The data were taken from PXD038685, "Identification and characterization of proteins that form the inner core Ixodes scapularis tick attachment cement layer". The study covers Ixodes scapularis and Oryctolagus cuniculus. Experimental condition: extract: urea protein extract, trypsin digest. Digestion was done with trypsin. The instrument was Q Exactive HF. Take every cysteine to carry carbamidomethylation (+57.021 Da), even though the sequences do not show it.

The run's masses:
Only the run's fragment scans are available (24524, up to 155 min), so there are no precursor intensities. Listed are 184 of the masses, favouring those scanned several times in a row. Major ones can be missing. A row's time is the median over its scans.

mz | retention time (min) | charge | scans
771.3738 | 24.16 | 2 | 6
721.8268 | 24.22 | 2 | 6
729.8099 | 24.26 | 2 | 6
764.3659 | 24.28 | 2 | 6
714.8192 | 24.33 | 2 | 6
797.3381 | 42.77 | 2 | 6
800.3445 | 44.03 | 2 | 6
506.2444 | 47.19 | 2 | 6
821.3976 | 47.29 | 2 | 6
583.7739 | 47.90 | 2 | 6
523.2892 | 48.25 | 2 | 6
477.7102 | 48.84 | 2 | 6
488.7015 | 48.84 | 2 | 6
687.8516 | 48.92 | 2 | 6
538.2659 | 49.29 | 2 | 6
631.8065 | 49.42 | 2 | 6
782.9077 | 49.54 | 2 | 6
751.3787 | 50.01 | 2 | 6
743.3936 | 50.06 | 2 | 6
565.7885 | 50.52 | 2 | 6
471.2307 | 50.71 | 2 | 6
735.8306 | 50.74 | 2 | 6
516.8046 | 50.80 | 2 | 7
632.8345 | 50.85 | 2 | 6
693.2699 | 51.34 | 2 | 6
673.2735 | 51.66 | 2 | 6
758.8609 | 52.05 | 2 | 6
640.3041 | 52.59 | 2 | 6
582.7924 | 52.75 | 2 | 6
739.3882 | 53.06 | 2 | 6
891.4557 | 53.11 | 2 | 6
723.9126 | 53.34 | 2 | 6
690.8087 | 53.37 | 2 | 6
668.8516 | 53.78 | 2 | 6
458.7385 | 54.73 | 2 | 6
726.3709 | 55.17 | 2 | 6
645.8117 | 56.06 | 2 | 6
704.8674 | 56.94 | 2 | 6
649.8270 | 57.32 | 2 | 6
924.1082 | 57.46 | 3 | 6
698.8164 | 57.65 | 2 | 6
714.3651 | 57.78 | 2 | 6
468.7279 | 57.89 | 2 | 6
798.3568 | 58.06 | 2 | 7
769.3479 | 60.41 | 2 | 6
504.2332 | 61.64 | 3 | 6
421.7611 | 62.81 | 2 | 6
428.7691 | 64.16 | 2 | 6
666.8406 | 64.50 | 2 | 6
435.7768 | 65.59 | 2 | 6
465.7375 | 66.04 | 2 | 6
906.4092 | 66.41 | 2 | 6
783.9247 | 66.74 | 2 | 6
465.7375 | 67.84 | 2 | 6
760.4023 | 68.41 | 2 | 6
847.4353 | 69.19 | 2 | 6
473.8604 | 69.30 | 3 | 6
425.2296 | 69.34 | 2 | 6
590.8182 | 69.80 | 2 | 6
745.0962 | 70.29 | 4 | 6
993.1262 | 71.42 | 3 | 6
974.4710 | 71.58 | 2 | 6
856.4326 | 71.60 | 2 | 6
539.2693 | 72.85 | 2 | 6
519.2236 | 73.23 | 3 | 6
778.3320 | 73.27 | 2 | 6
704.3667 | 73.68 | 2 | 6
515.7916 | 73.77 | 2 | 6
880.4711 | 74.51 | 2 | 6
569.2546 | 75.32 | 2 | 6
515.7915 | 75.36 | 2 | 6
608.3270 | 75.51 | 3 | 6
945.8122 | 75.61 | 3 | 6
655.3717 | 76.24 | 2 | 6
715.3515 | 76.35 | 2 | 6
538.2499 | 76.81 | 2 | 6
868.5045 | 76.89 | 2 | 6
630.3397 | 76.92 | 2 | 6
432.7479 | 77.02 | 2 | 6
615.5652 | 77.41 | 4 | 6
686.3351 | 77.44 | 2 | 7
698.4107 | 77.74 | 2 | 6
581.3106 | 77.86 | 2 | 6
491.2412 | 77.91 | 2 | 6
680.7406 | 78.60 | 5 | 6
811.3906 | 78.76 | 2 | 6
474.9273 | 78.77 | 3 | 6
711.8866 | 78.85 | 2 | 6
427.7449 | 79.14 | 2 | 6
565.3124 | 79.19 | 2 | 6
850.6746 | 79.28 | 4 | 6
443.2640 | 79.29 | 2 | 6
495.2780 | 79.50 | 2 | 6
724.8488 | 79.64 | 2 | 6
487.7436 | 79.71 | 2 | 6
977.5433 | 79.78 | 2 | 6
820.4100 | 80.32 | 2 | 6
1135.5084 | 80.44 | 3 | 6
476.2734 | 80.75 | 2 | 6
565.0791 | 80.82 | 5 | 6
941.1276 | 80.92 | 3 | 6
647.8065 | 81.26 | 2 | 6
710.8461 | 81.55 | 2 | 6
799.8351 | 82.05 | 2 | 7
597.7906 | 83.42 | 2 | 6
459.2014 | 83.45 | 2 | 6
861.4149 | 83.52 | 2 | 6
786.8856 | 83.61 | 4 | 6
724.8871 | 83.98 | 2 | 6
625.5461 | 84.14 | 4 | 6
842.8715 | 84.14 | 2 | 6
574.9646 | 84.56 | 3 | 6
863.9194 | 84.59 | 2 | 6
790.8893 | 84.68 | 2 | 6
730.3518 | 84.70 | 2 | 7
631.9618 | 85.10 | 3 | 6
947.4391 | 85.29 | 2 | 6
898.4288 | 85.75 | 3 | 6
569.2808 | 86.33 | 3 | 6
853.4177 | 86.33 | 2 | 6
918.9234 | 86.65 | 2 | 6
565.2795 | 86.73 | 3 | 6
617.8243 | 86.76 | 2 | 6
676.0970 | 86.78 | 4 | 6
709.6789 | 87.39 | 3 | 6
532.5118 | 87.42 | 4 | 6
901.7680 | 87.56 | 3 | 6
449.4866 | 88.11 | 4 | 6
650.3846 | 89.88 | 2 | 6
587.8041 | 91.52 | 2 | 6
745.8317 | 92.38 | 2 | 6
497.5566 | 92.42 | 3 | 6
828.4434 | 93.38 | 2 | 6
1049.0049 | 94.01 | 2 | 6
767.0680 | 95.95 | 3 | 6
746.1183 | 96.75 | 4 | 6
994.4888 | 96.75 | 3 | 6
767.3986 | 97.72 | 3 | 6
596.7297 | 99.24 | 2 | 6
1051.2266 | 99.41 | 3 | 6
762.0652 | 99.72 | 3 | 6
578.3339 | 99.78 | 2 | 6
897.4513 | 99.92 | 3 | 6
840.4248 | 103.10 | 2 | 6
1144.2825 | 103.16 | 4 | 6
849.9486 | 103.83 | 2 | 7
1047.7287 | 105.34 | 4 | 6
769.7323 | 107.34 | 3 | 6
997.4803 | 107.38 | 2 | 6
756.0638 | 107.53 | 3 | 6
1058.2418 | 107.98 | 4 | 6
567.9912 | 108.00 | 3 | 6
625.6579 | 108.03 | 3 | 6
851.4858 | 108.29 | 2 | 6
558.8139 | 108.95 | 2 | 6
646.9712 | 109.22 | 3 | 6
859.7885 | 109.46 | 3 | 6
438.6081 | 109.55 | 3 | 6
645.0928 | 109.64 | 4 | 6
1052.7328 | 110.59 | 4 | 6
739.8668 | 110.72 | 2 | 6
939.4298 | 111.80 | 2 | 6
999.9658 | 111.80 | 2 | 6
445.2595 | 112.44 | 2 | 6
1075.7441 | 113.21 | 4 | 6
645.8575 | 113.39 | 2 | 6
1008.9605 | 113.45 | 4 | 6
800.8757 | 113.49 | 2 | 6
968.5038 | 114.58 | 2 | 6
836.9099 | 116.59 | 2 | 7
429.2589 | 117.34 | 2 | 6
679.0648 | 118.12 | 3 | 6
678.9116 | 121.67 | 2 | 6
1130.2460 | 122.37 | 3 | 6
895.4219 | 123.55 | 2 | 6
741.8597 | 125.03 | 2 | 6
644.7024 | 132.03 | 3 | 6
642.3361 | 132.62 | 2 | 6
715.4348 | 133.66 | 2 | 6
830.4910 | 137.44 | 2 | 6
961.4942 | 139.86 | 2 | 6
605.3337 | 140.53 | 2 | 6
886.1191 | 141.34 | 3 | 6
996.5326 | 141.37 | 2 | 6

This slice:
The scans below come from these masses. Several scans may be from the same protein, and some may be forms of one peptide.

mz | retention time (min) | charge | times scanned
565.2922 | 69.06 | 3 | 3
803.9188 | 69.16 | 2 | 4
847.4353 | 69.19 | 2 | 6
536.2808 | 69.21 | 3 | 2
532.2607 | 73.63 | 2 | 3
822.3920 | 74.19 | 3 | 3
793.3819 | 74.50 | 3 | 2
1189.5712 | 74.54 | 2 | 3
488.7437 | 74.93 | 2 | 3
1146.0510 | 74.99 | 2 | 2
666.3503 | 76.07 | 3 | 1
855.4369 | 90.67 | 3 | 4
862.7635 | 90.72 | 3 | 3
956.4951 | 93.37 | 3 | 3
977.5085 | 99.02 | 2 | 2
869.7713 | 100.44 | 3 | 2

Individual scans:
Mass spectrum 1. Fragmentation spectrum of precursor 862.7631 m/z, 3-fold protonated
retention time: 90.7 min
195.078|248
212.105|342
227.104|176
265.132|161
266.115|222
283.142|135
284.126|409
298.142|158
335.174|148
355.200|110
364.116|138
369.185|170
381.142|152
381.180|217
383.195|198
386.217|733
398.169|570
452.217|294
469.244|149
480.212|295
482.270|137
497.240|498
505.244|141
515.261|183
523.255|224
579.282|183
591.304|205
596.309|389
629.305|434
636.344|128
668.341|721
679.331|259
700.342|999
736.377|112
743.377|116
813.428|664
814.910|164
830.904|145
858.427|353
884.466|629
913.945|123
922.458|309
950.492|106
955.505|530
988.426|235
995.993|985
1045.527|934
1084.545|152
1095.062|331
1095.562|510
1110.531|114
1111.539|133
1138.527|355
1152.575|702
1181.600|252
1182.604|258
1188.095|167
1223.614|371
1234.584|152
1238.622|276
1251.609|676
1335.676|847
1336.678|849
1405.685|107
Top candidate: unidentified

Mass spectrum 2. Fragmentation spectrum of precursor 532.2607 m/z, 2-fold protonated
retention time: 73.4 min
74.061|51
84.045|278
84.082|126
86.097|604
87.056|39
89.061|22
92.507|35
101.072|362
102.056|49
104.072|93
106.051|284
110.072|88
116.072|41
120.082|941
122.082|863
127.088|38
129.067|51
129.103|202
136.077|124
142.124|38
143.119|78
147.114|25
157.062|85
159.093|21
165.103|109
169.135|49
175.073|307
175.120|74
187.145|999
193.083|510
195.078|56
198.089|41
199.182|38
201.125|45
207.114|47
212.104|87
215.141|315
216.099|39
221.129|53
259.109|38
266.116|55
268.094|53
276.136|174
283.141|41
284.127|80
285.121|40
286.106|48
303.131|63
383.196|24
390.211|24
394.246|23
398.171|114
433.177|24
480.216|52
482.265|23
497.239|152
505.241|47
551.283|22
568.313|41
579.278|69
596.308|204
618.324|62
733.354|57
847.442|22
Top candidate: NPADVVFQSS
Confidence: high
Fragment matches: 120.082 (Imm-F); 193.083 (y2); 101.072 (Imm-Q); 175.073 (y2-H2O); 106.051 (y1); 84.045 (Imm-Q-NH3); 596.308 (b6); 497.239 (b5); 398.171 (b4); 212.104 (b2); 284.127 (internal-PAD); 579.278 (b6-NH3); 303.131 (y3-H2O); 195.078 (b2-NH3); 266.116 (b3-NH3); 480.216 (b5-NH3); 568.313 (a6); 283.141 (b3); 87.056 (a1); 383.196 (internal-PADV); 482.265 (internal-PADVV)

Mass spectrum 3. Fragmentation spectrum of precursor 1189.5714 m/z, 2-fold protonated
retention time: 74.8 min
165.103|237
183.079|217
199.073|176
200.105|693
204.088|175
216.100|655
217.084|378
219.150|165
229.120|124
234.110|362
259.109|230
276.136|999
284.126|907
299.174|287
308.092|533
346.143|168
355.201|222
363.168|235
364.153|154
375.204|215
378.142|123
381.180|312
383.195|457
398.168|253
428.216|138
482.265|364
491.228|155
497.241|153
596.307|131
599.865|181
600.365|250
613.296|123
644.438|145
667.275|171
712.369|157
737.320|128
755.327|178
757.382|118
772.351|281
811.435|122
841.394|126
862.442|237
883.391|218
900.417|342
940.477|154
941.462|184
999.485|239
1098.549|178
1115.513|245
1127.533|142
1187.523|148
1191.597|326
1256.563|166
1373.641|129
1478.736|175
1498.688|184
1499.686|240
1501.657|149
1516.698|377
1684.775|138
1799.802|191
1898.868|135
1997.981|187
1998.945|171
Top candidate: AQVETNEQGTESKNPADVVFQS
Confidence: high
Fragment matches: 276.136 (internal-FQ); 284.126 (internal-PAD); 200.105 (b2); 216.100 (y2-H2O); 383.195 (internal-PADV); 217.084 (y2-NH3); 1516.698 (b14); 482.265 (internal-PADVV); 234.110 (y2); 900.417 (b8); 1191.597 (y11); 381.180 (y3); 299.174 (b3); 772.351 (b7); 398.168 (internal-NPAD); 1499.686 (b14-NH3); 999.485 (b19++); 862.442 (y8); 363.168 (y3-H2O); 883.391 (b8-NH3); 183.079 (b2-NH3); 375.204 (internal-VFQ); 1799.802 (b17); 1997.981 (b19); 1498.688 (b14-H2O); 755.327 (b7-NH3); 1478.736 (y14); 1256.563 (b12-H2O); 364.153 (y3-NH3); 1187.523 (b11); 428.216 (b4); 1684.775 (b16); 1898.868 (b18); 596.307 (y11++); 229.120 (internal-VE)

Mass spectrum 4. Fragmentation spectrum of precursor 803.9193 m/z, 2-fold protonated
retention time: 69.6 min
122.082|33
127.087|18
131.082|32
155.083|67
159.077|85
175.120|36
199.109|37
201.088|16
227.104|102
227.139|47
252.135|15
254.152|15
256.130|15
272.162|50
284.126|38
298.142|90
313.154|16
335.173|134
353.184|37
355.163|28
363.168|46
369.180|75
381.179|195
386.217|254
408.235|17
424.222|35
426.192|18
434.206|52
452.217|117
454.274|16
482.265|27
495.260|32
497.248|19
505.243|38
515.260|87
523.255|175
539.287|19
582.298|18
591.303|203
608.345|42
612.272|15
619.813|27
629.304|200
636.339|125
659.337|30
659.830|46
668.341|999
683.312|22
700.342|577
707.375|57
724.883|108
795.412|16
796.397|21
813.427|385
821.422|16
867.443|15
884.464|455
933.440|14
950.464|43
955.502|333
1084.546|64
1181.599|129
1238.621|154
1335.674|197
Top candidate: SALPGPEAAIANEPNR
Confidence: high
Fragment matches: 668.341 (y13++); 700.342 (y6); 884.464 (y8); 813.427 (y7); 955.502 (y9); 386.217 (y3); 591.303 (y11++); 629.304 (y5); 1335.674 (y13); 381.179 (internal-PGPE); 523.255 (internal-PGPEAA); 1238.621 (y12); 1181.599 (y11); 452.217 (internal-PGPEA); 724.883 (y14++); 227.104 (internal-PE); 298.142 (internal-PEA); 515.260 (y4); 159.077 (b2); 369.180 (internal-PEAA); 155.083 (internal-PG); 1084.546 (y10); 272.162 (b3); 659.830 (y13-NH3++); 284.126 (internal-GPE); 199.109 (internal-PE-CO); 175.120 (y1); 131.082 (a2); 659.337 (y13-H2O++); 355.163 (internal-GPEA); 482.265 (internal-PEAAI); 619.813 (y12++); 683.312 (y6-NH3); 796.397 (y7-NH3); 497.248 (y4-H2O); 582.298 (y11-H2O++); 127.087 (internal-PG-CO); 201.088 (internal-EA); 795.412 (p-NH3++); 612.272 (y5-NH3); 252.135 (internal-PGP); 867.443 (y8-NH3); 254.152 (b3-H2O)

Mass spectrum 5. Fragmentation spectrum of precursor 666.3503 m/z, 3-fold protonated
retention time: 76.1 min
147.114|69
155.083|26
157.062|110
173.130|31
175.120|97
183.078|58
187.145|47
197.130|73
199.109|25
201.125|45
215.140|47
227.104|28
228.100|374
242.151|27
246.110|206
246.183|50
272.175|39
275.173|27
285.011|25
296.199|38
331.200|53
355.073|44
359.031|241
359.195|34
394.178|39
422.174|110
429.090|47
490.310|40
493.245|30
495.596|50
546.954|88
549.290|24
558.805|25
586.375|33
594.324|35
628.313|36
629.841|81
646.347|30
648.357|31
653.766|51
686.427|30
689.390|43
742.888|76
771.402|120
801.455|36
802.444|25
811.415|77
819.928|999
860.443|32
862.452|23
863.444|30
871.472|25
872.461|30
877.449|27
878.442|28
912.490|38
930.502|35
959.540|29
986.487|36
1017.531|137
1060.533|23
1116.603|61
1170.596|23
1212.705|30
Top candidate: SSALPGPEAAIANEPNRFR
Confidence: high
Fragment matches: 819.928 (y15++); 228.100 (b3-H2O); 246.110 (b3); 771.402 (y14++); 157.062 (b2-H2O); 175.120 (y1); 629.841 (y11++); 811.415 (y15-NH3++); 742.888 (y13++); 1116.603 (y9); 331.200 (a4); 689.390 (y5); 986.487 (y8-NH3); 594.324 (y10++); 359.195 (b4); 227.104 (internal-PE); 155.083 (internal-PG); 558.805 (y9++); 199.109 (internal-PE-CO)

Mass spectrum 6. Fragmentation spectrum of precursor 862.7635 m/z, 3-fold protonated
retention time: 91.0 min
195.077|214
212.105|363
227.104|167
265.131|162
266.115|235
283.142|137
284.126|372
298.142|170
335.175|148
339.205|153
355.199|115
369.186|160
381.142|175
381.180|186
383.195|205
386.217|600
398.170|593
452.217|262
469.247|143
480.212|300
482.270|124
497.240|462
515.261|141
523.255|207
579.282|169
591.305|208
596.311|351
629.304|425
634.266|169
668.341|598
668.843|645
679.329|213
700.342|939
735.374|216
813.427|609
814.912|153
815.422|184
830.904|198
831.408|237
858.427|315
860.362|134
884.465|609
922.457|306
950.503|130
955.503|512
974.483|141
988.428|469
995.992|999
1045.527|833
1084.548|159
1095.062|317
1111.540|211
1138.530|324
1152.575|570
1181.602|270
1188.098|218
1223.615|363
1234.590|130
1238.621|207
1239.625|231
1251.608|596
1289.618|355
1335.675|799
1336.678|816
Top candidate: no peptide assigned

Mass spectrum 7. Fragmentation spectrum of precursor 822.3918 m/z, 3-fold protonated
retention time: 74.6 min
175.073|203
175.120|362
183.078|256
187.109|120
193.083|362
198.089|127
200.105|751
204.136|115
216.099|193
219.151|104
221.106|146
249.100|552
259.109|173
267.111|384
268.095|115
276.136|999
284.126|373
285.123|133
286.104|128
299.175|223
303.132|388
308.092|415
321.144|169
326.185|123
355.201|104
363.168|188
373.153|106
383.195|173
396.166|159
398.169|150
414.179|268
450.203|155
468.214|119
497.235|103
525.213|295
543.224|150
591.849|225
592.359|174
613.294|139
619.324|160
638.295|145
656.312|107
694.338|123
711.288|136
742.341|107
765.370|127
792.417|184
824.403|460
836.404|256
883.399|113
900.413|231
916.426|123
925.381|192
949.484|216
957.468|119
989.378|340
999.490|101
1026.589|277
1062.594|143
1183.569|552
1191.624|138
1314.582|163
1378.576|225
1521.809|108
Compared with scan 3, the neutral mass is about 87.03 Da heavier. Shared peaks include that scan's b2, b3, b8 and b19++. Moved by the same mass: scan 3's y2 to 321.144 (y3 here), y3 to 468.214 (y4 here), y8 to 949.484 (y9 here).
Top candidate: AQVETNEQGTESKNPADVVFQSS
Confidence: fairly high
Fragment matches: 200.105 (b2); 303.132 (y3-H2O); 284.126 (internal-PAD); 193.083 (y2); 183.078 (b2-NH3); 900.413 (b8); 299.175 (b3); 949.484 (y9); 175.073 (y2-H2O); 363.168 (internal-FQS); 383.195 (internal-PADV); 321.144 (y3); 450.203 (y4-H2O); 398.169 (internal-NPAD); 1191.624 (y11); 468.214 (y4); 883.399 (b8-NH3); 999.490 (b19++)

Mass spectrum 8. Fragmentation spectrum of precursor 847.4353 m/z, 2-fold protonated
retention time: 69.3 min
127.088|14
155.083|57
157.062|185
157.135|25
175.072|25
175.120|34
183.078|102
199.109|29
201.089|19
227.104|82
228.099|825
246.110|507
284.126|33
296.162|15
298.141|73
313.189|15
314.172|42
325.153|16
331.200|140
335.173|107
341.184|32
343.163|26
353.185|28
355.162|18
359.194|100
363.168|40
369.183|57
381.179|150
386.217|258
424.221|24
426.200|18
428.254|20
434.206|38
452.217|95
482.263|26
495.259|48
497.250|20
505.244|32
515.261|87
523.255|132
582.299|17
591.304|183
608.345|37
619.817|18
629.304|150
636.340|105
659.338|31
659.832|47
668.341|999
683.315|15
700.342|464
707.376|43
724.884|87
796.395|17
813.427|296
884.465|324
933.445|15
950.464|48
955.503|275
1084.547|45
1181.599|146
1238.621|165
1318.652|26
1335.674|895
Against scan 4, this peptide measures about 87.03 Da heavier. Shared peaks include scan 4's y10, y11, y11++, y12, y12++, y13, y13++ and y14++. Shifted by that mass: that scan's b2 to 246.110 (b3 here), b3 to 359.194 (b4 here).
Top candidate: SSALPGPEAAIANEPNR
Confidence: high
Fragment matches: 668.341 (y13++); 1335.674 (y13); 228.099 (b3-H2O); 246.110 (b3); 700.342 (y6); 884.465 (y8); 813.427 (y7); 955.503 (y9); 386.217 (y3); 157.062 (b2-H2O); 591.304 (y11++); 1238.621 (y12); 629.304 (y5); 381.179 (internal-PGPE); 1181.599 (y11); 331.200 (a4); 523.255 (internal-PGPEAA); 183.078 (internal-EA-H2O); 359.194 (b4); 452.217 (internal-PGPEA); 515.261 (y4); 724.884 (y14++); 227.104 (internal-PE); 298.141 (internal-PEA); 155.083 (internal-PG); 369.183 (internal-PEAA); 495.259 (b6-H2O); 659.832 (y13-NH3++); 1084.547 (y10); 175.120 (y1); 284.126 (internal-GPE); 341.184 (b4-H2O); 659.338 (y13-H2O++); 199.109 (internal-PE-CO); 482.263 (internal-PEAAI); 1318.652 (y13-NH3); 175.072 (b2); 497.250 (y4-H2O); 201.089 (internal-EA); 619.817 (y12++); 355.162 (internal-GPEA); 582.299 (y11-H2O++); 796.395 (y7-NH3); 683.315 (y6-NH3); 127.088 (internal-PG-CO)

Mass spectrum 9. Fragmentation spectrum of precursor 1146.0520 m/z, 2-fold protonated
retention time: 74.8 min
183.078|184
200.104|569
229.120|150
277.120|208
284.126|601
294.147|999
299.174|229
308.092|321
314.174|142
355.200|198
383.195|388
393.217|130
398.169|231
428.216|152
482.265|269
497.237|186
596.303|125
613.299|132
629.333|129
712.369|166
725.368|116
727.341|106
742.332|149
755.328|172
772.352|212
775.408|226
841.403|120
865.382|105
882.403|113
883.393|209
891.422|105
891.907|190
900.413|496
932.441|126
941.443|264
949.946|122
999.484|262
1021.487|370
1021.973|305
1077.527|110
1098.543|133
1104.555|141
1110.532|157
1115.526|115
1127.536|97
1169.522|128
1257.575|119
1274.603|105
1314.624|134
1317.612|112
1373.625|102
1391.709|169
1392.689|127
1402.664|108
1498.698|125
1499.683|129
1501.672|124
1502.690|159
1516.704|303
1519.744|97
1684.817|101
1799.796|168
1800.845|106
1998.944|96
Against scan 3, this peptide measures about 87.04 Da lighter. Shared peaks include scan 3's b2, b3, b4, b7, b8, b14, b17 and b19++. Shifted by that mass: that scan's y3 to 294.147 (y2 here), y8 to 775.408 (y7 here), y14 to 1391.709 (y13 here).
Top candidate: AQVETNEQGTESKNPADVVFQ
Confidence: high
Fragment matches: 294.147 (y2); 284.126 (internal-PAD); 200.104 (b2); 900.413 (b8); 383.195 (internal-PADV); 1516.704 (b14); 482.265 (internal-PADVV); 941.443 (b18-NH3++); 999.484 (b19++); 398.169 (internal-NPAD); 299.174 (b3); 775.408 (y7); 772.352 (b7); 883.393 (b8-NH3); 277.120 (y2-NH3); 891.907 (b17-NH3++); 183.078 (b2-NH3); 755.328 (b7-NH3); 1391.709 (y13); 1799.796 (b17); 1110.532 (y20++); 428.216 (b4); 229.120 (internal-VE); 314.174 (internal-DVV); 393.217 (y3); 1499.683 (b14-NH3); 629.333 (internal-PADVVF); 1169.522 (b11-H2O); 932.441 (y17++); 1498.698 (b14-H2O); 949.946 (b18++); 882.403 (b8-H2O); 1402.664 (b13); 1519.744 (y14)

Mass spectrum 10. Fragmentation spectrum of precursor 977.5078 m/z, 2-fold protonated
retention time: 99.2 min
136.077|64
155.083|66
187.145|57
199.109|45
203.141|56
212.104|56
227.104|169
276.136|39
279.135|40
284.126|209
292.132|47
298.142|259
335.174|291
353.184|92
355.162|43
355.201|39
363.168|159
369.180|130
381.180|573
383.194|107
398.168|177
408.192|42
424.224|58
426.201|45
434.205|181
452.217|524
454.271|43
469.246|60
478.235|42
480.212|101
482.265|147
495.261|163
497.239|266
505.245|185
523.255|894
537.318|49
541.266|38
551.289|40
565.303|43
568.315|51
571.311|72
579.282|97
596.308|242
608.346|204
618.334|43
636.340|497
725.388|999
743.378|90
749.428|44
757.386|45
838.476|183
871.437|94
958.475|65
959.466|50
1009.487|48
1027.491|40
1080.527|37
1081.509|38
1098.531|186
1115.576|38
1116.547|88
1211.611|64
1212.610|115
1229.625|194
Compared with scan 2, this peptide measures about 890.49 Da heavier. The peaks in common include that scan's b2, b4, b5 and b6.
Top candidate: NPADVVFQSSALPGPEAAIA
Confidence: high
Fragment matches: 725.388 (y8); 523.255 (internal-PGPEAA); 381.180 (internal-PGPE); 452.217 (internal-PGPEA); 497.239 (b5); 298.142 (internal-PEA); 596.308 (b6); 284.126 (internal-PAD); 1229.625 (b12); 1098.531 (b11-H2O); 838.476 (y9); 398.168 (b4); 363.168 (internal-FQS); 482.265 (internal-PADVV); 369.180 (internal-PEAA); 1212.610 (b12-NH3); 383.194 (internal-PADV); 480.212 (b5-NH3); 579.282 (b6-NH3); 871.437 (b8); 743.378 (b7); 1116.547 (b11); 571.311 (y6); 958.475 (b9); 469.246 (a5); 212.104 (b2); 203.141 (y2); 568.315 (a6); 355.162 (internal-GPEA); 1027.491 (b10-H2O)

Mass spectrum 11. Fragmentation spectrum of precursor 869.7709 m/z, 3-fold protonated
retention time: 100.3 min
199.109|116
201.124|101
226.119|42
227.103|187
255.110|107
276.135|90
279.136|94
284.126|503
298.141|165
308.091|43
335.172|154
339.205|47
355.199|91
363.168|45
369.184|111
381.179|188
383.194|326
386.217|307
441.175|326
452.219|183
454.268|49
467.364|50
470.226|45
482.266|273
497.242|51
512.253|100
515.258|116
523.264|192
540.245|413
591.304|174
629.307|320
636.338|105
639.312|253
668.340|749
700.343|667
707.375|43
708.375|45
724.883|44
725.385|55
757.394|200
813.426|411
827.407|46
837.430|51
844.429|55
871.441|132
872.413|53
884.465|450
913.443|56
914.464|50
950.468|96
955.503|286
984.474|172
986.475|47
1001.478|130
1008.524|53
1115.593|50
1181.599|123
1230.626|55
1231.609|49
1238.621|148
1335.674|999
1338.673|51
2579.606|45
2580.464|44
Compared with scan 8, the neutral mass is about 913.43 Da heavier. The peaks in common include scan 8's y8, y9, y11, y11++, y12, y13, y13++ and y14++.
Top candidate: (+43.01)-NPADVVFQSSALPGPEAAIANEPNR
Confidence: fairly high
Fragment matches: 1335.674 (y13); 668.340 (y13++); 700.343 (y6); 284.126 (internal-PAD); 884.465 (y8); 540.245 (b5); 813.426 (y7); 383.194 (internal-PADV); 441.175 (b4); 629.307 (y5); 386.217 (y3); 955.503 (y9); 482.266 (internal-PADVV); 639.312 (b6); 381.179 (internal-PGPE); 227.103 (internal-PE); 452.219 (internal-PGPEA); 591.304 (y11++); 298.141 (internal-PEA); 1238.621 (y12); 1001.478 (b9); 1181.599 (y11); 515.258 (y4); 199.109 (internal-PE-CO); 255.110 (b2); 512.253 (a5); 276.135 (internal-FQ); 725.385 (y14++ isotope); 339.205 (internal-ALPG); 363.168 (internal-FQS); 724.883 (y14++)

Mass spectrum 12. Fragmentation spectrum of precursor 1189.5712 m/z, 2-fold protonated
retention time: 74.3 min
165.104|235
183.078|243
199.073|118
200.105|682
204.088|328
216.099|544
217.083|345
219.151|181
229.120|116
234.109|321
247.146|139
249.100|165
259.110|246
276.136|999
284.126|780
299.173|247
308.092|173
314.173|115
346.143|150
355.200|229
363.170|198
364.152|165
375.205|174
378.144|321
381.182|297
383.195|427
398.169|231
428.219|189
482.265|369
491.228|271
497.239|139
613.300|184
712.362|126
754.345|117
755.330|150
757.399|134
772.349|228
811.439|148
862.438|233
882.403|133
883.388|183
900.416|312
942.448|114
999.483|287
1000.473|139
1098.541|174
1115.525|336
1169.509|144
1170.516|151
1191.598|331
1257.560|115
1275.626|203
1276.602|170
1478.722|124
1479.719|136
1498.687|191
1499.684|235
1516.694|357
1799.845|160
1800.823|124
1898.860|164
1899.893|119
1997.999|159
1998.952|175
The same precursor as scan 3. Shared peaks include that scan's b14, b18, b19++, y2, y3, y8, y11 and y14.
Top candidate: AQVETNEQGTESKNPADVVFQS
Confidence: fairly high
Fragment matches: 276.136 (internal-FQ); 284.126 (internal-PAD); 200.105 (b2); 216.099 (y2-H2O); 383.195 (internal-PADV); 482.265 (internal-PADVV); 1516.694 (b14); 217.083 (y2-NH3); 1191.598 (y11); 234.109 (y2); 900.416 (b8); 381.182 (y3); 999.483 (b19++); 299.173 (b3); 183.078 (b2-NH3); 1499.684 (b14-NH3); 862.438 (y8); 398.169 (internal-NPAD); 772.349 (b7); 363.170 (y3-H2O); 1498.687 (b14-H2O); 428.219 (b4); 883.388 (b8-NH3); 219.151 (internal-VF-CO); 375.205 (internal-VFQ); 364.152 (y3-NH3); 1898.860 (b18); 1799.845 (b17); 1170.516 (b11-NH3); 755.330 (b7-NH3); 1169.509 (b11-H2O); 247.146 (internal-VF); 1479.719 (y14 isotope); 882.403 (b8-H2O); 1478.722 (y14); 754.345 (b7-H2O); 229.120 (internal-VE); 314.173 (internal-DVV)

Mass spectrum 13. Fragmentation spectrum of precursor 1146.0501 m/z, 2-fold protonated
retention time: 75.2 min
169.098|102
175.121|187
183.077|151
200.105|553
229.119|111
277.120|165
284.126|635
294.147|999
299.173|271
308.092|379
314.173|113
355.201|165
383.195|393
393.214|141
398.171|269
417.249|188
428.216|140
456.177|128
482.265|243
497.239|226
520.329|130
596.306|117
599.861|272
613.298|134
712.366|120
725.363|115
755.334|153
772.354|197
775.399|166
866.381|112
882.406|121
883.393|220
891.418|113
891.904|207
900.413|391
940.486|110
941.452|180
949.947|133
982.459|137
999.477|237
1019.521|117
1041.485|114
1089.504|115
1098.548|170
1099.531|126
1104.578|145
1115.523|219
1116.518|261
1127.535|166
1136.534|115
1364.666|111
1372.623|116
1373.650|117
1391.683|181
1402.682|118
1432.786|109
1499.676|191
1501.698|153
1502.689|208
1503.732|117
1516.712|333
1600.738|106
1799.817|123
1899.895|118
Same precursor as scan 9 and at about the same time. Recurring here: scan 9's b14, b17, b18++, b19++, y2, y3, y7 and y13.
Top candidate: AQVETNEQGTESKNPADVVFQ
Confidence: high
Fragment matches: 294.147 (y2); 284.126 (internal-PAD); 200.105 (b2); 383.195 (internal-PADV); 900.413 (b8); 1516.712 (b14); 299.173 (b3); 398.171 (internal-NPAD); 482.265 (internal-PADVV); 999.477 (b19++); 883.393 (b8-NH3); 891.904 (b17-NH3++); 772.354 (b7); 1499.676 (b14-NH3); 1391.683 (y13); 775.399 (y7); 277.120 (y2-NH3); 755.334 (b7-NH3); 183.077 (b2-NH3); 1104.578 (y10); 393.214 (y3); 428.216 (b4); 949.947 (b18++); 1799.817 (b17); 882.406 (b8-H2O); 314.173 (internal-DVV); 229.119 (internal-VE); 169.098 (internal-PA)

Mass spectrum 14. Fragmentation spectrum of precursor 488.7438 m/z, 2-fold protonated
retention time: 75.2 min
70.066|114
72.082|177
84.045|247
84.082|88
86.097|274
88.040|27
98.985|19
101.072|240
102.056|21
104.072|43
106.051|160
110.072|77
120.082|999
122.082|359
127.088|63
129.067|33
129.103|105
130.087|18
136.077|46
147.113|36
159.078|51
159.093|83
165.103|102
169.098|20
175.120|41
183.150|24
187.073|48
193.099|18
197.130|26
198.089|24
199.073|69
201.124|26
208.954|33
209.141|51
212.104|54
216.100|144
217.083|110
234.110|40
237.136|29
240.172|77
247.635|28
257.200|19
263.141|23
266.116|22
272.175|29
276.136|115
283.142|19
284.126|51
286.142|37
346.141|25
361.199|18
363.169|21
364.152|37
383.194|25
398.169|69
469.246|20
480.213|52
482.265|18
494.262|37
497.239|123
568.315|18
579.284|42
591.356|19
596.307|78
Against scan 2, this peptide measures about 87.03 Da lighter. The peaks in common include that scan's b2, b3, b4, b5, b6 and y1.
Top candidate: NPADVVFQS
Confidence: high
Fragment matches: 120.082 (Imm-F); 84.045 (Imm-Q-NH3); 101.072 (Imm-Q); 72.082 (Imm-V); 106.051 (y1); 216.100 (y2-H2O); 497.239 (b5); 276.136 (internal-FQ); 70.066 (Imm-P); 217.083 (y2-NH3); 596.307 (b6); 398.169 (b4); 212.104 (b2); 480.213 (b5-NH3); 284.126 (internal-PAD); 159.078 (internal-AD-CO); 187.073 (internal-AD); 579.284 (b6-NH3); 234.110 (y2); 364.152 (y3-NH3); 286.142 (internal-ADV); 88.040 (y1-H2O); 383.194 (internal-PADV); 266.116 (b3-NH3); 363.169 (y3-H2O); 469.246 (a5); 169.098 (internal-PA); 283.142 (b3); 568.315 (a6); 482.265 (internal-PADVV)

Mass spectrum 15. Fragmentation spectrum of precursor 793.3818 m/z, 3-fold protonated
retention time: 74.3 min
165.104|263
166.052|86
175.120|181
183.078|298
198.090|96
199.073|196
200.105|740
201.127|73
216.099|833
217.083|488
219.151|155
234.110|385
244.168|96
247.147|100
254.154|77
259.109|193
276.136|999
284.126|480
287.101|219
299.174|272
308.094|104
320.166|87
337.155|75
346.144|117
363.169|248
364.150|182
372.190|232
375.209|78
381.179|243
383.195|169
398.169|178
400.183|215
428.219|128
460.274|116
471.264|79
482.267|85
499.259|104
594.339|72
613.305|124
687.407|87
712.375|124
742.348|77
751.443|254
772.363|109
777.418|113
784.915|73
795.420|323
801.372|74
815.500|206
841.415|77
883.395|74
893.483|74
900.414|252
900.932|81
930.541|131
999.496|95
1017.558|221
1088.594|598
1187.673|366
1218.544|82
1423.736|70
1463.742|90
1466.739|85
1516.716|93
The same neutral mass as scan 12, at another charge and at about the same time. Recurring here: that scan's b3, b4, b7, b8, b14, b19++, y2 and y3.
Top candidate: AQVETNEQGTESKNPADVVFQS
Confidence: fairly high
Fragment matches: 216.099 (y2-H2O); 200.105 (b2); 217.083 (y2-NH3); 284.126 (internal-PAD); 234.110 (y2); 183.078 (b2-NH3); 299.174 (b3); 900.414 (b8); 363.169 (y3-H2O); 381.179 (y3); 364.150 (y3-NH3); 398.169 (internal-NPAD); 383.195 (internal-PADV); 428.219 (b4); 772.363 (b7); 999.496 (b19++); 1516.716 (b14); 482.267 (internal-PADVV); 375.209 (internal-VFQ); 883.395 (b8-NH3)

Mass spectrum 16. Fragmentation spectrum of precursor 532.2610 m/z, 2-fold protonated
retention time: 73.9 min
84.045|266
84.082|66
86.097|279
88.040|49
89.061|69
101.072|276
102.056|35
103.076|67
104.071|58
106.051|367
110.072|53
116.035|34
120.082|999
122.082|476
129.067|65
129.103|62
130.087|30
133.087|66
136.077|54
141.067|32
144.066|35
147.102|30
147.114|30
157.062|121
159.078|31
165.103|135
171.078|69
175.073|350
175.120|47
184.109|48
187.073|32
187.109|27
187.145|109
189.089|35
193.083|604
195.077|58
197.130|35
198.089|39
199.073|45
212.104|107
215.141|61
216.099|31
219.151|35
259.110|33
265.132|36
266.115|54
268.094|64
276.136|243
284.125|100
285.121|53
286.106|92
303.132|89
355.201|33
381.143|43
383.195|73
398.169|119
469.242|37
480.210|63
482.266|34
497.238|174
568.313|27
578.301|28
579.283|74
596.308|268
Same precursor as scan 2. Recurring here: scan 2's b2, b4, b5, b6, y1 and y2.
Top candidate: NPADVVFQSS
Confidence: high
Fragment matches: 120.082 (Imm-F); 193.083 (y2); 106.051 (y1); 175.073 (y2-H2O); 101.072 (Imm-Q); 596.308 (b6); 84.045 (Imm-Q-NH3); 276.136 (internal-FQ); 497.238 (b5); 398.169 (b4); 212.104 (b2); 284.125 (internal-PAD); 303.132 (y3-H2O); 579.283 (b6-NH3); 383.195 (internal-PADV); 480.210 (b5-NH3); 195.077 (b2-NH3); 266.115 (b3-NH3); 88.040 (y1-H2O); 184.109 (a2); 381.143 (b4-NH3); 198.089 (internal-QS-H2O); 469.242 (a5); 265.132 (b3-H2O); 482.266 (internal-PADVV); 187.073 (internal-AD); 159.078 (internal-AD-CO); 216.099 (internal-QS); 578.301 (b6-H2O); 568.313 (a6)

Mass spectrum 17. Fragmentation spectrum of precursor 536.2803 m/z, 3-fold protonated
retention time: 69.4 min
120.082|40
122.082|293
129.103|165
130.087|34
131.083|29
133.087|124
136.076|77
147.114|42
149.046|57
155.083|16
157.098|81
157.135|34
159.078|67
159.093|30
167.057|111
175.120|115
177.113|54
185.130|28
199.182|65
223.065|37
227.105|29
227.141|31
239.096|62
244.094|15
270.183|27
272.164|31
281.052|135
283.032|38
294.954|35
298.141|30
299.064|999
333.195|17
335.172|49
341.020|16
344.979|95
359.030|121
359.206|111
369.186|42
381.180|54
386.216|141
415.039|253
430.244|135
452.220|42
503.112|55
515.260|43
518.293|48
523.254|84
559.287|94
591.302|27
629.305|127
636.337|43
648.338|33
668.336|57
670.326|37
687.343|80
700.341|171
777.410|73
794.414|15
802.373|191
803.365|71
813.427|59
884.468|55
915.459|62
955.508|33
Same neutral mass as scan 4, at another charge and at about the same time. The peaks in common include scan 4's y4, y5, y6, y7, y8, y9, y11++ and y13++.
Top candidate: SALPGPEAAIANEPNR
Confidence: high
Fragment matches: 700.341 (y6); 386.216 (y3); 629.305 (y5); 175.120 (y1); 159.078 (b2); 813.427 (y7); 668.336 (y13++); 884.468 (y8); 515.260 (y4); 369.186 (y3-NH3); 955.508 (y9); 272.164 (b3); 131.083 (a2); 591.302 (y11++); 794.414 (b9)

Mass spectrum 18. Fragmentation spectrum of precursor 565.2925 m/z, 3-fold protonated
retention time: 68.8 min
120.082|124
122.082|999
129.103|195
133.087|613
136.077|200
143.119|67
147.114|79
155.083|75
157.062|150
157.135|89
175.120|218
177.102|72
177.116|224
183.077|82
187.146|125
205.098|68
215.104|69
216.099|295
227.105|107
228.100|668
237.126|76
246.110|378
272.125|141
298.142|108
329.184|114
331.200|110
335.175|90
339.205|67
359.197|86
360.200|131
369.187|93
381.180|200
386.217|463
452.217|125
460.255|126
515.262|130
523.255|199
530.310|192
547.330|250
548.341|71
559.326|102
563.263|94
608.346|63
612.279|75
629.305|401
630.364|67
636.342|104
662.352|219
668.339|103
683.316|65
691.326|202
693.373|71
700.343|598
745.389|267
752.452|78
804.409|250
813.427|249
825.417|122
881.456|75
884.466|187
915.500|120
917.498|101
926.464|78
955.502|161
Same neutral mass as scan 8, in a different charge state. Shared peaks include scan 8's y3, y4, y5, y6, y7, y8, y9 and y13++.
Top candidate: SSALPGPEAAIANEPNR
Confidence: high
Fragment matches: 228.100 (b3-H2O); 700.343 (y6); 386.217 (y3); 629.305 (y5); 246.110 (b3); 813.427 (y7); 175.120 (y1); 381.180 (internal-PGPE); 523.255 (internal-PGPEAA); 884.466 (y8); 955.502 (y9); 157.062 (b2-H2O); 272.125 (internal-EAA); 515.262 (y4); 452.217 (internal-PGPEA); 331.200 (a4); 298.142 (internal-PEA); 668.339 (y13++); 369.187 (y3-NH3); 359.197 (b4); 612.279 (y5-NH3); 339.205 (internal-ALPG); 683.316 (y6-NH3)

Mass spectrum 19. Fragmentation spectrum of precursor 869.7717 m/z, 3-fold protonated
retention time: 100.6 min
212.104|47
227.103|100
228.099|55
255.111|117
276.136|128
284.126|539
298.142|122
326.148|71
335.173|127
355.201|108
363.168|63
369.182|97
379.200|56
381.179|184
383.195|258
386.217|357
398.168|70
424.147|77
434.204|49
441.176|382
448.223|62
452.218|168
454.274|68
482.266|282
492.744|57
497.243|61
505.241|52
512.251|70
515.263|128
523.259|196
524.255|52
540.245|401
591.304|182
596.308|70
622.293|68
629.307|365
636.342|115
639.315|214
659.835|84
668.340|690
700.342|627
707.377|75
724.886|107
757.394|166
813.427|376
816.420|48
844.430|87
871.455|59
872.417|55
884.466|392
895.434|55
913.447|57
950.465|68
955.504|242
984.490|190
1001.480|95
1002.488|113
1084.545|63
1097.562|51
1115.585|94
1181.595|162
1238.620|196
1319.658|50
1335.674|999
Same precursor as scan 11 and at about the same time. Shared peaks include that scan's y8, y9, y11, y11++, y12, y13, y13++ and y14++.
Top candidate: (+43.01)-NPADVVFQSSALPGPEAAIANEPNR
Confidence: fairly high
Fragment matches: 1335.674 (y13); 668.340 (y13++); 700.342 (y6); 284.126 (internal-PAD); 540.245 (b5); 884.466 (y8); 441.176 (b4); 813.427 (y7); 629.307 (y5); 386.217 (y3); 482.266 (internal-PADVV); 383.195 (internal-PADV); 955.504 (y9); 639.315 (b6); 1238.620 (y12); 381.179 (internal-PGPE); 591.304 (y11++); 452.218 (internal-PGPEA); 1181.595 (y11); 276.136 (internal-FQ); 515.263 (y4); 298.142 (internal-PEA); 255.111 (b2); 1002.488 (b9 isotope); 724.886 (y14++); 227.103 (internal-PE); 369.182 (internal-PEAA); 1001.480 (b9); 424.147 (b4-NH3); 326.148 (b3); 512.251 (a5); 622.293 (b6-NH3); 1084.545 (y10); 363.168 (internal-FQS); 212.104 (internal-PN)

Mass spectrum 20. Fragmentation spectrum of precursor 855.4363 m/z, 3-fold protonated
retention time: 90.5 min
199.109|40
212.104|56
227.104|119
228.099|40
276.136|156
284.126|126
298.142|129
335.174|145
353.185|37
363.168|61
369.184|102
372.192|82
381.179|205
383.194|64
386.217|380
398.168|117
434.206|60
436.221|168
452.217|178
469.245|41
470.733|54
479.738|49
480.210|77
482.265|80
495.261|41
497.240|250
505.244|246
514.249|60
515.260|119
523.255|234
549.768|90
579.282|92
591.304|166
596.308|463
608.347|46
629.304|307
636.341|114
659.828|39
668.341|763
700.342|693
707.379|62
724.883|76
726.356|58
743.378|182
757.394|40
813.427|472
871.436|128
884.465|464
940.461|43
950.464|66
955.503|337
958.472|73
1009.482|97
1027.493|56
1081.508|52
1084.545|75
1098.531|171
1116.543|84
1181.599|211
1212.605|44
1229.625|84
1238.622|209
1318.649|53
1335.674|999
Relative to scan 11, this peptide measures about 43.00 Da lighter. Shared peaks include scan 11's y8, y9, y11, y11++, y12, y13, y13++ and y14++. Shifted by that mass: scan 11's b2 to 212.104, b4 to 398.168, b5 to 497.240, b6 to 596.308, b9 to 958.472.
Top candidate: NPADVVFQSSALPGPEAAIANEPNR
Confidence: high
Fragment matches: 1335.674 (y13); 668.341 (y13++); 700.342 (y6); 813.427 (y7); 884.465 (y8); 596.308 (b6); 386.217 (y3); 955.503 (y9); 629.304 (y5); 497.240 (b5); 523.255 (internal-PGPEAA); 1181.599 (y11); 1238.622 (y12); 381.179 (internal-PGPE); 743.378 (b7); 452.217 (internal-PGPEA); 1098.531 (b11-H2O); 591.304 (y11++); 276.136 (internal-FQ); 298.142 (internal-PEA); 871.436 (b8); 284.126 (internal-PAD); 515.260 (y4); 227.104 (internal-PE); 398.168 (b4); 579.282 (b6-NH3); 1229.625 (b12); 1116.543 (b11); 482.265 (internal-PADVV); 480.210 (b5-NH3); 724.883 (y14++); 1084.545 (y10); 958.472 (b9); 383.194 (internal-PADV); 363.168 (internal-FQS); 726.356 (b7-NH3); 1027.493 (b10-H2O); 212.104 (b2); 1318.649 (y13-NH3); 1212.605 (b12-NH3); 940.461 (b9-H2O); 469.245 (y9-H2O++); 199.109 (internal-PE-CO); 659.828 (y13-NH3++)

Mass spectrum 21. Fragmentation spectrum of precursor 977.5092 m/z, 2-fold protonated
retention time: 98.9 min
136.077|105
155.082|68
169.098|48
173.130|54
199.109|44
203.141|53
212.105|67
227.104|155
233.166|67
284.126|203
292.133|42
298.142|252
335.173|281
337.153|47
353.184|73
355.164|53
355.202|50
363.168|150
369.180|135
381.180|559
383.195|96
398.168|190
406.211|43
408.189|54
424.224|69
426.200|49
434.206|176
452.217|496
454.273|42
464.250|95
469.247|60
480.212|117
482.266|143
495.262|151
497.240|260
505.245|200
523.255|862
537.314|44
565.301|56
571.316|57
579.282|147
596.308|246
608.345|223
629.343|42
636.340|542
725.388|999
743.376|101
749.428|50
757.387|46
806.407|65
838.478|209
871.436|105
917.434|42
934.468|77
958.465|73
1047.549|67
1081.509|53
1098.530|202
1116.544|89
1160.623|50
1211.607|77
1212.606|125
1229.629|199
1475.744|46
The same precursor as scan 10 and at about the same time. Recurring here: scan 10's b8, b9, b11, b12, y2, y6, y8 and y9.
Top candidate: NPADVVFQSSALPGPEAAIA
Confidence: high
Fragment matches: 725.388 (y8); 523.255 (internal-PGPEAA); 381.180 (internal-PGPE); 452.217 (internal-PGPEA); 497.240 (b5); 298.142 (internal-PEA); 596.308 (b6); 838.478 (y9); 284.126 (internal-PAD); 1098.530 (b11-H2O); 1229.629 (b12); 398.168 (b4); 363.168 (internal-FQS); 579.282 (b6-NH3); 482.266 (internal-PADVV); 369.180 (internal-PEAA); 1212.606 (b12-NH3); 480.212 (b5-NH3); 871.436 (b8); 743.376 (b7); 383.195 (internal-PADV); 1116.544 (b11); 1211.607 (b12-H2O); 958.465 (b9); 212.105 (b2); 469.247 (a5); 571.316 (y6); 355.164 (internal-GPEA); 203.141 (y2)

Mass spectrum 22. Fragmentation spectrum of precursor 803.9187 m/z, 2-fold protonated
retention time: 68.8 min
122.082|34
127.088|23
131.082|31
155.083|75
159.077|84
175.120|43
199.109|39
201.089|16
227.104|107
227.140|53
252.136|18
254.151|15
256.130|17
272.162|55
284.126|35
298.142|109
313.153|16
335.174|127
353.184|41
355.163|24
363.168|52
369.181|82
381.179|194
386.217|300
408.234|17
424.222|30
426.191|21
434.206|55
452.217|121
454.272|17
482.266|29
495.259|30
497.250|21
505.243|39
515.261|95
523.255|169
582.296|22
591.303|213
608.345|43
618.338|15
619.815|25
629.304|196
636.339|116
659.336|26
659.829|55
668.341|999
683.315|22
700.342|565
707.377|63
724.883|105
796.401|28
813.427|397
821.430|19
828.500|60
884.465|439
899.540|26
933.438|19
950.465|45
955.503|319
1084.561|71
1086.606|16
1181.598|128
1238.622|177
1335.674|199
Same precursor as scan 4. Recurring here: that scan's y9, y11, y11++, y12, y12++, y13, y13++ and y14++.
Top candidate: SALPGPEAAIANEPNR
Confidence: high
Fragment matches: 668.341 (y13++); 700.342 (y6); 884.465 (y8); 813.427 (y7); 955.503 (y9); 386.217 (y3); 591.303 (y11++); 1335.674 (y13); 629.304 (y5); 381.179 (internal-PGPE); 1238.622 (y12); 523.255 (internal-PGPEAA); 1181.598 (y11); 452.217 (internal-PGPEA); 298.142 (internal-PEA); 227.104 (internal-PE); 724.883 (y14++); 515.261 (y4); 159.077 (b2); 369.181 (internal-PEAA); 155.083 (internal-PG); 272.162 (b3); 659.829 (y13-NH3++); 175.120 (y1); 199.109 (internal-PE-CO); 284.126 (internal-GPE); 131.082 (a2); 482.266 (internal-PEAAI); 796.401 (y7-NH3); 659.336 (y13-H2O++); 619.815 (y12++); 355.163 (internal-GPEA); 127.088 (internal-PG-CO); 683.315 (y6-NH3); 582.296 (y11-H2O++); 497.250 (y4-H2O); 252.136 (internal-PGP); 201.089 (internal-EA); 254.151 (b3-H2O)

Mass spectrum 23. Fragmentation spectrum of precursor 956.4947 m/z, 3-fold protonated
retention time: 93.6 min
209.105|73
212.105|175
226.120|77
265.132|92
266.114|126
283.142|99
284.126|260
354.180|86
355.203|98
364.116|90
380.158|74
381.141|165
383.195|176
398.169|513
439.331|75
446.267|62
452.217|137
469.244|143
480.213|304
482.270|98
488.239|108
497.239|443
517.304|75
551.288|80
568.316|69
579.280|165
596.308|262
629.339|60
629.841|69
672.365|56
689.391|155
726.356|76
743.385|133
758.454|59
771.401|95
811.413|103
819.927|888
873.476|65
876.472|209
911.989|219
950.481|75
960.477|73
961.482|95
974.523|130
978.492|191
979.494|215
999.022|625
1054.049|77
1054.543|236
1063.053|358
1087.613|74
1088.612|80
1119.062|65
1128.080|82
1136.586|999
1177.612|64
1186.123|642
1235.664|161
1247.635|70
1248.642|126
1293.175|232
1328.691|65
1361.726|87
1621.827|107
Against scan 20, this peptide measures about 303.18 Da heavier. Recurring here: that scan's b2, b4, b5, b6 and b7. Moved by the same mass, divided by the ion's charge: scan 20's y3 to 689.391 (y5 here), y13++ to 819.927 (y15++ here), y14++ to 876.472 (y16++ here).
Top candidate: NPADVVFQSSALPGPEAAIANEPNRFR
Confidence: high
Fragment matches: 1136.586 (y21++); 819.927 (y15++); 1186.123 (y22++); 999.022 (y19++); 398.169 (b4); 497.239 (b5); 1063.053 (y20++); 480.213 (b5-NH3); 596.308 (b6); 284.126 (internal-PAD); 1054.543 (y20-NH3++); 1293.175 (y24++); 911.989 (y17++); 876.472 (y16++); 383.195 (internal-PADV); 212.105 (b2); 381.141 (b4-NH3); 579.280 (b6-NH3); 1235.664 (y23++); 689.391 (y5); 469.244 (a5); 452.217 (internal-PGPEA); 743.385 (b7); 266.114 (b3-NH3); 1621.827 (y15-NH3); 811.413 (y15-NH3++); 283.142 (b3); 771.401 (y14++); 265.132 (b3-H2O); 1128.080 (y21-NH3++); 1054.049 (y20-H2O++); 726.356 (b7-NH3); 950.481 (p-H2O+++); 380.158 (b4-H2O); 629.841 (y11++); 568.316 (a6); 1328.691 (y25++); 1177.612 (y22-NH3++); 629.339 (internal-PADVVF); 672.365 (y5-NH3)

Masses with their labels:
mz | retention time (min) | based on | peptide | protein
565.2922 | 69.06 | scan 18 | SSALPGPEAAIANEPNR | Cuticular protein, putative (B7PPI1)
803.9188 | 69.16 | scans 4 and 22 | SALPGPEAAIANEPNR | Cuticular protein, putative (B7PPI1)
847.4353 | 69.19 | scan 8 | SSALPGPEAAIANEPNR | Cuticular protein, putative (B7PPI1)
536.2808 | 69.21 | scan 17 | SALPGPEAAIANEPNR | Cuticular protein, putative (B7PPI1)
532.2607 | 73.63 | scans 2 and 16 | NPADVVFQSS | Cuticular protein, putative (B7PPI1)
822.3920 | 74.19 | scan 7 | AQVETNEQGTESKNPADVVFQSS | Cuticular protein, putative (B7PPI1)
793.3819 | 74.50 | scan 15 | AQVETNEQGTESKNPADVVFQS | Cuticular protein, putative (B7PPI1)
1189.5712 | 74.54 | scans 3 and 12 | AQVETNEQGTESKNPADVVFQS | Cuticular protein, putative (B7PPI1)
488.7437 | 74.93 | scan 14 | NPADVVFQS | Cuticular protein, putative (B7PPI1)
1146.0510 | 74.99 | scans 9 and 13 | AQVETNEQGTESKNPADVVFQ | Cuticular protein, putative (B7PPI1)
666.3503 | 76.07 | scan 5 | SSALPGPEAAIANEPNRFR | Cuticular protein, putative (B7PPI1)
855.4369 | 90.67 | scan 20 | NPADVVFQSSALPGPEAAIANEPNR | Cuticular protein, putative (B7PPI1)
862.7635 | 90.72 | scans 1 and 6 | no label | -
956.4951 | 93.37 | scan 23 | NPADVVFQSSALPGPEAAIANEPNRFR | Cuticular protein, putative (B7PPI1)
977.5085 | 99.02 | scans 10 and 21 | NPADVVFQSSALPGPEAAIA | Cuticular protein, putative (B7PPI1)
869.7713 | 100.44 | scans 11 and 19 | (+43.01)-NPADVVFQSSALPGPEAAIANEPNR | Cuticular protein, putative (B7PPI1)

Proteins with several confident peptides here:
- Scans 2, 3, 4, 5, 7, 8, 9, 10, 11, 12, 13, 14, 15, 16, 17, 18, 19, 20, 21, 22 and 23: 11 peptides of Cuticular protein, putative (IscW_ISCW024407, B7PPI1). These scans cover residues 68-107 of its 117 residues.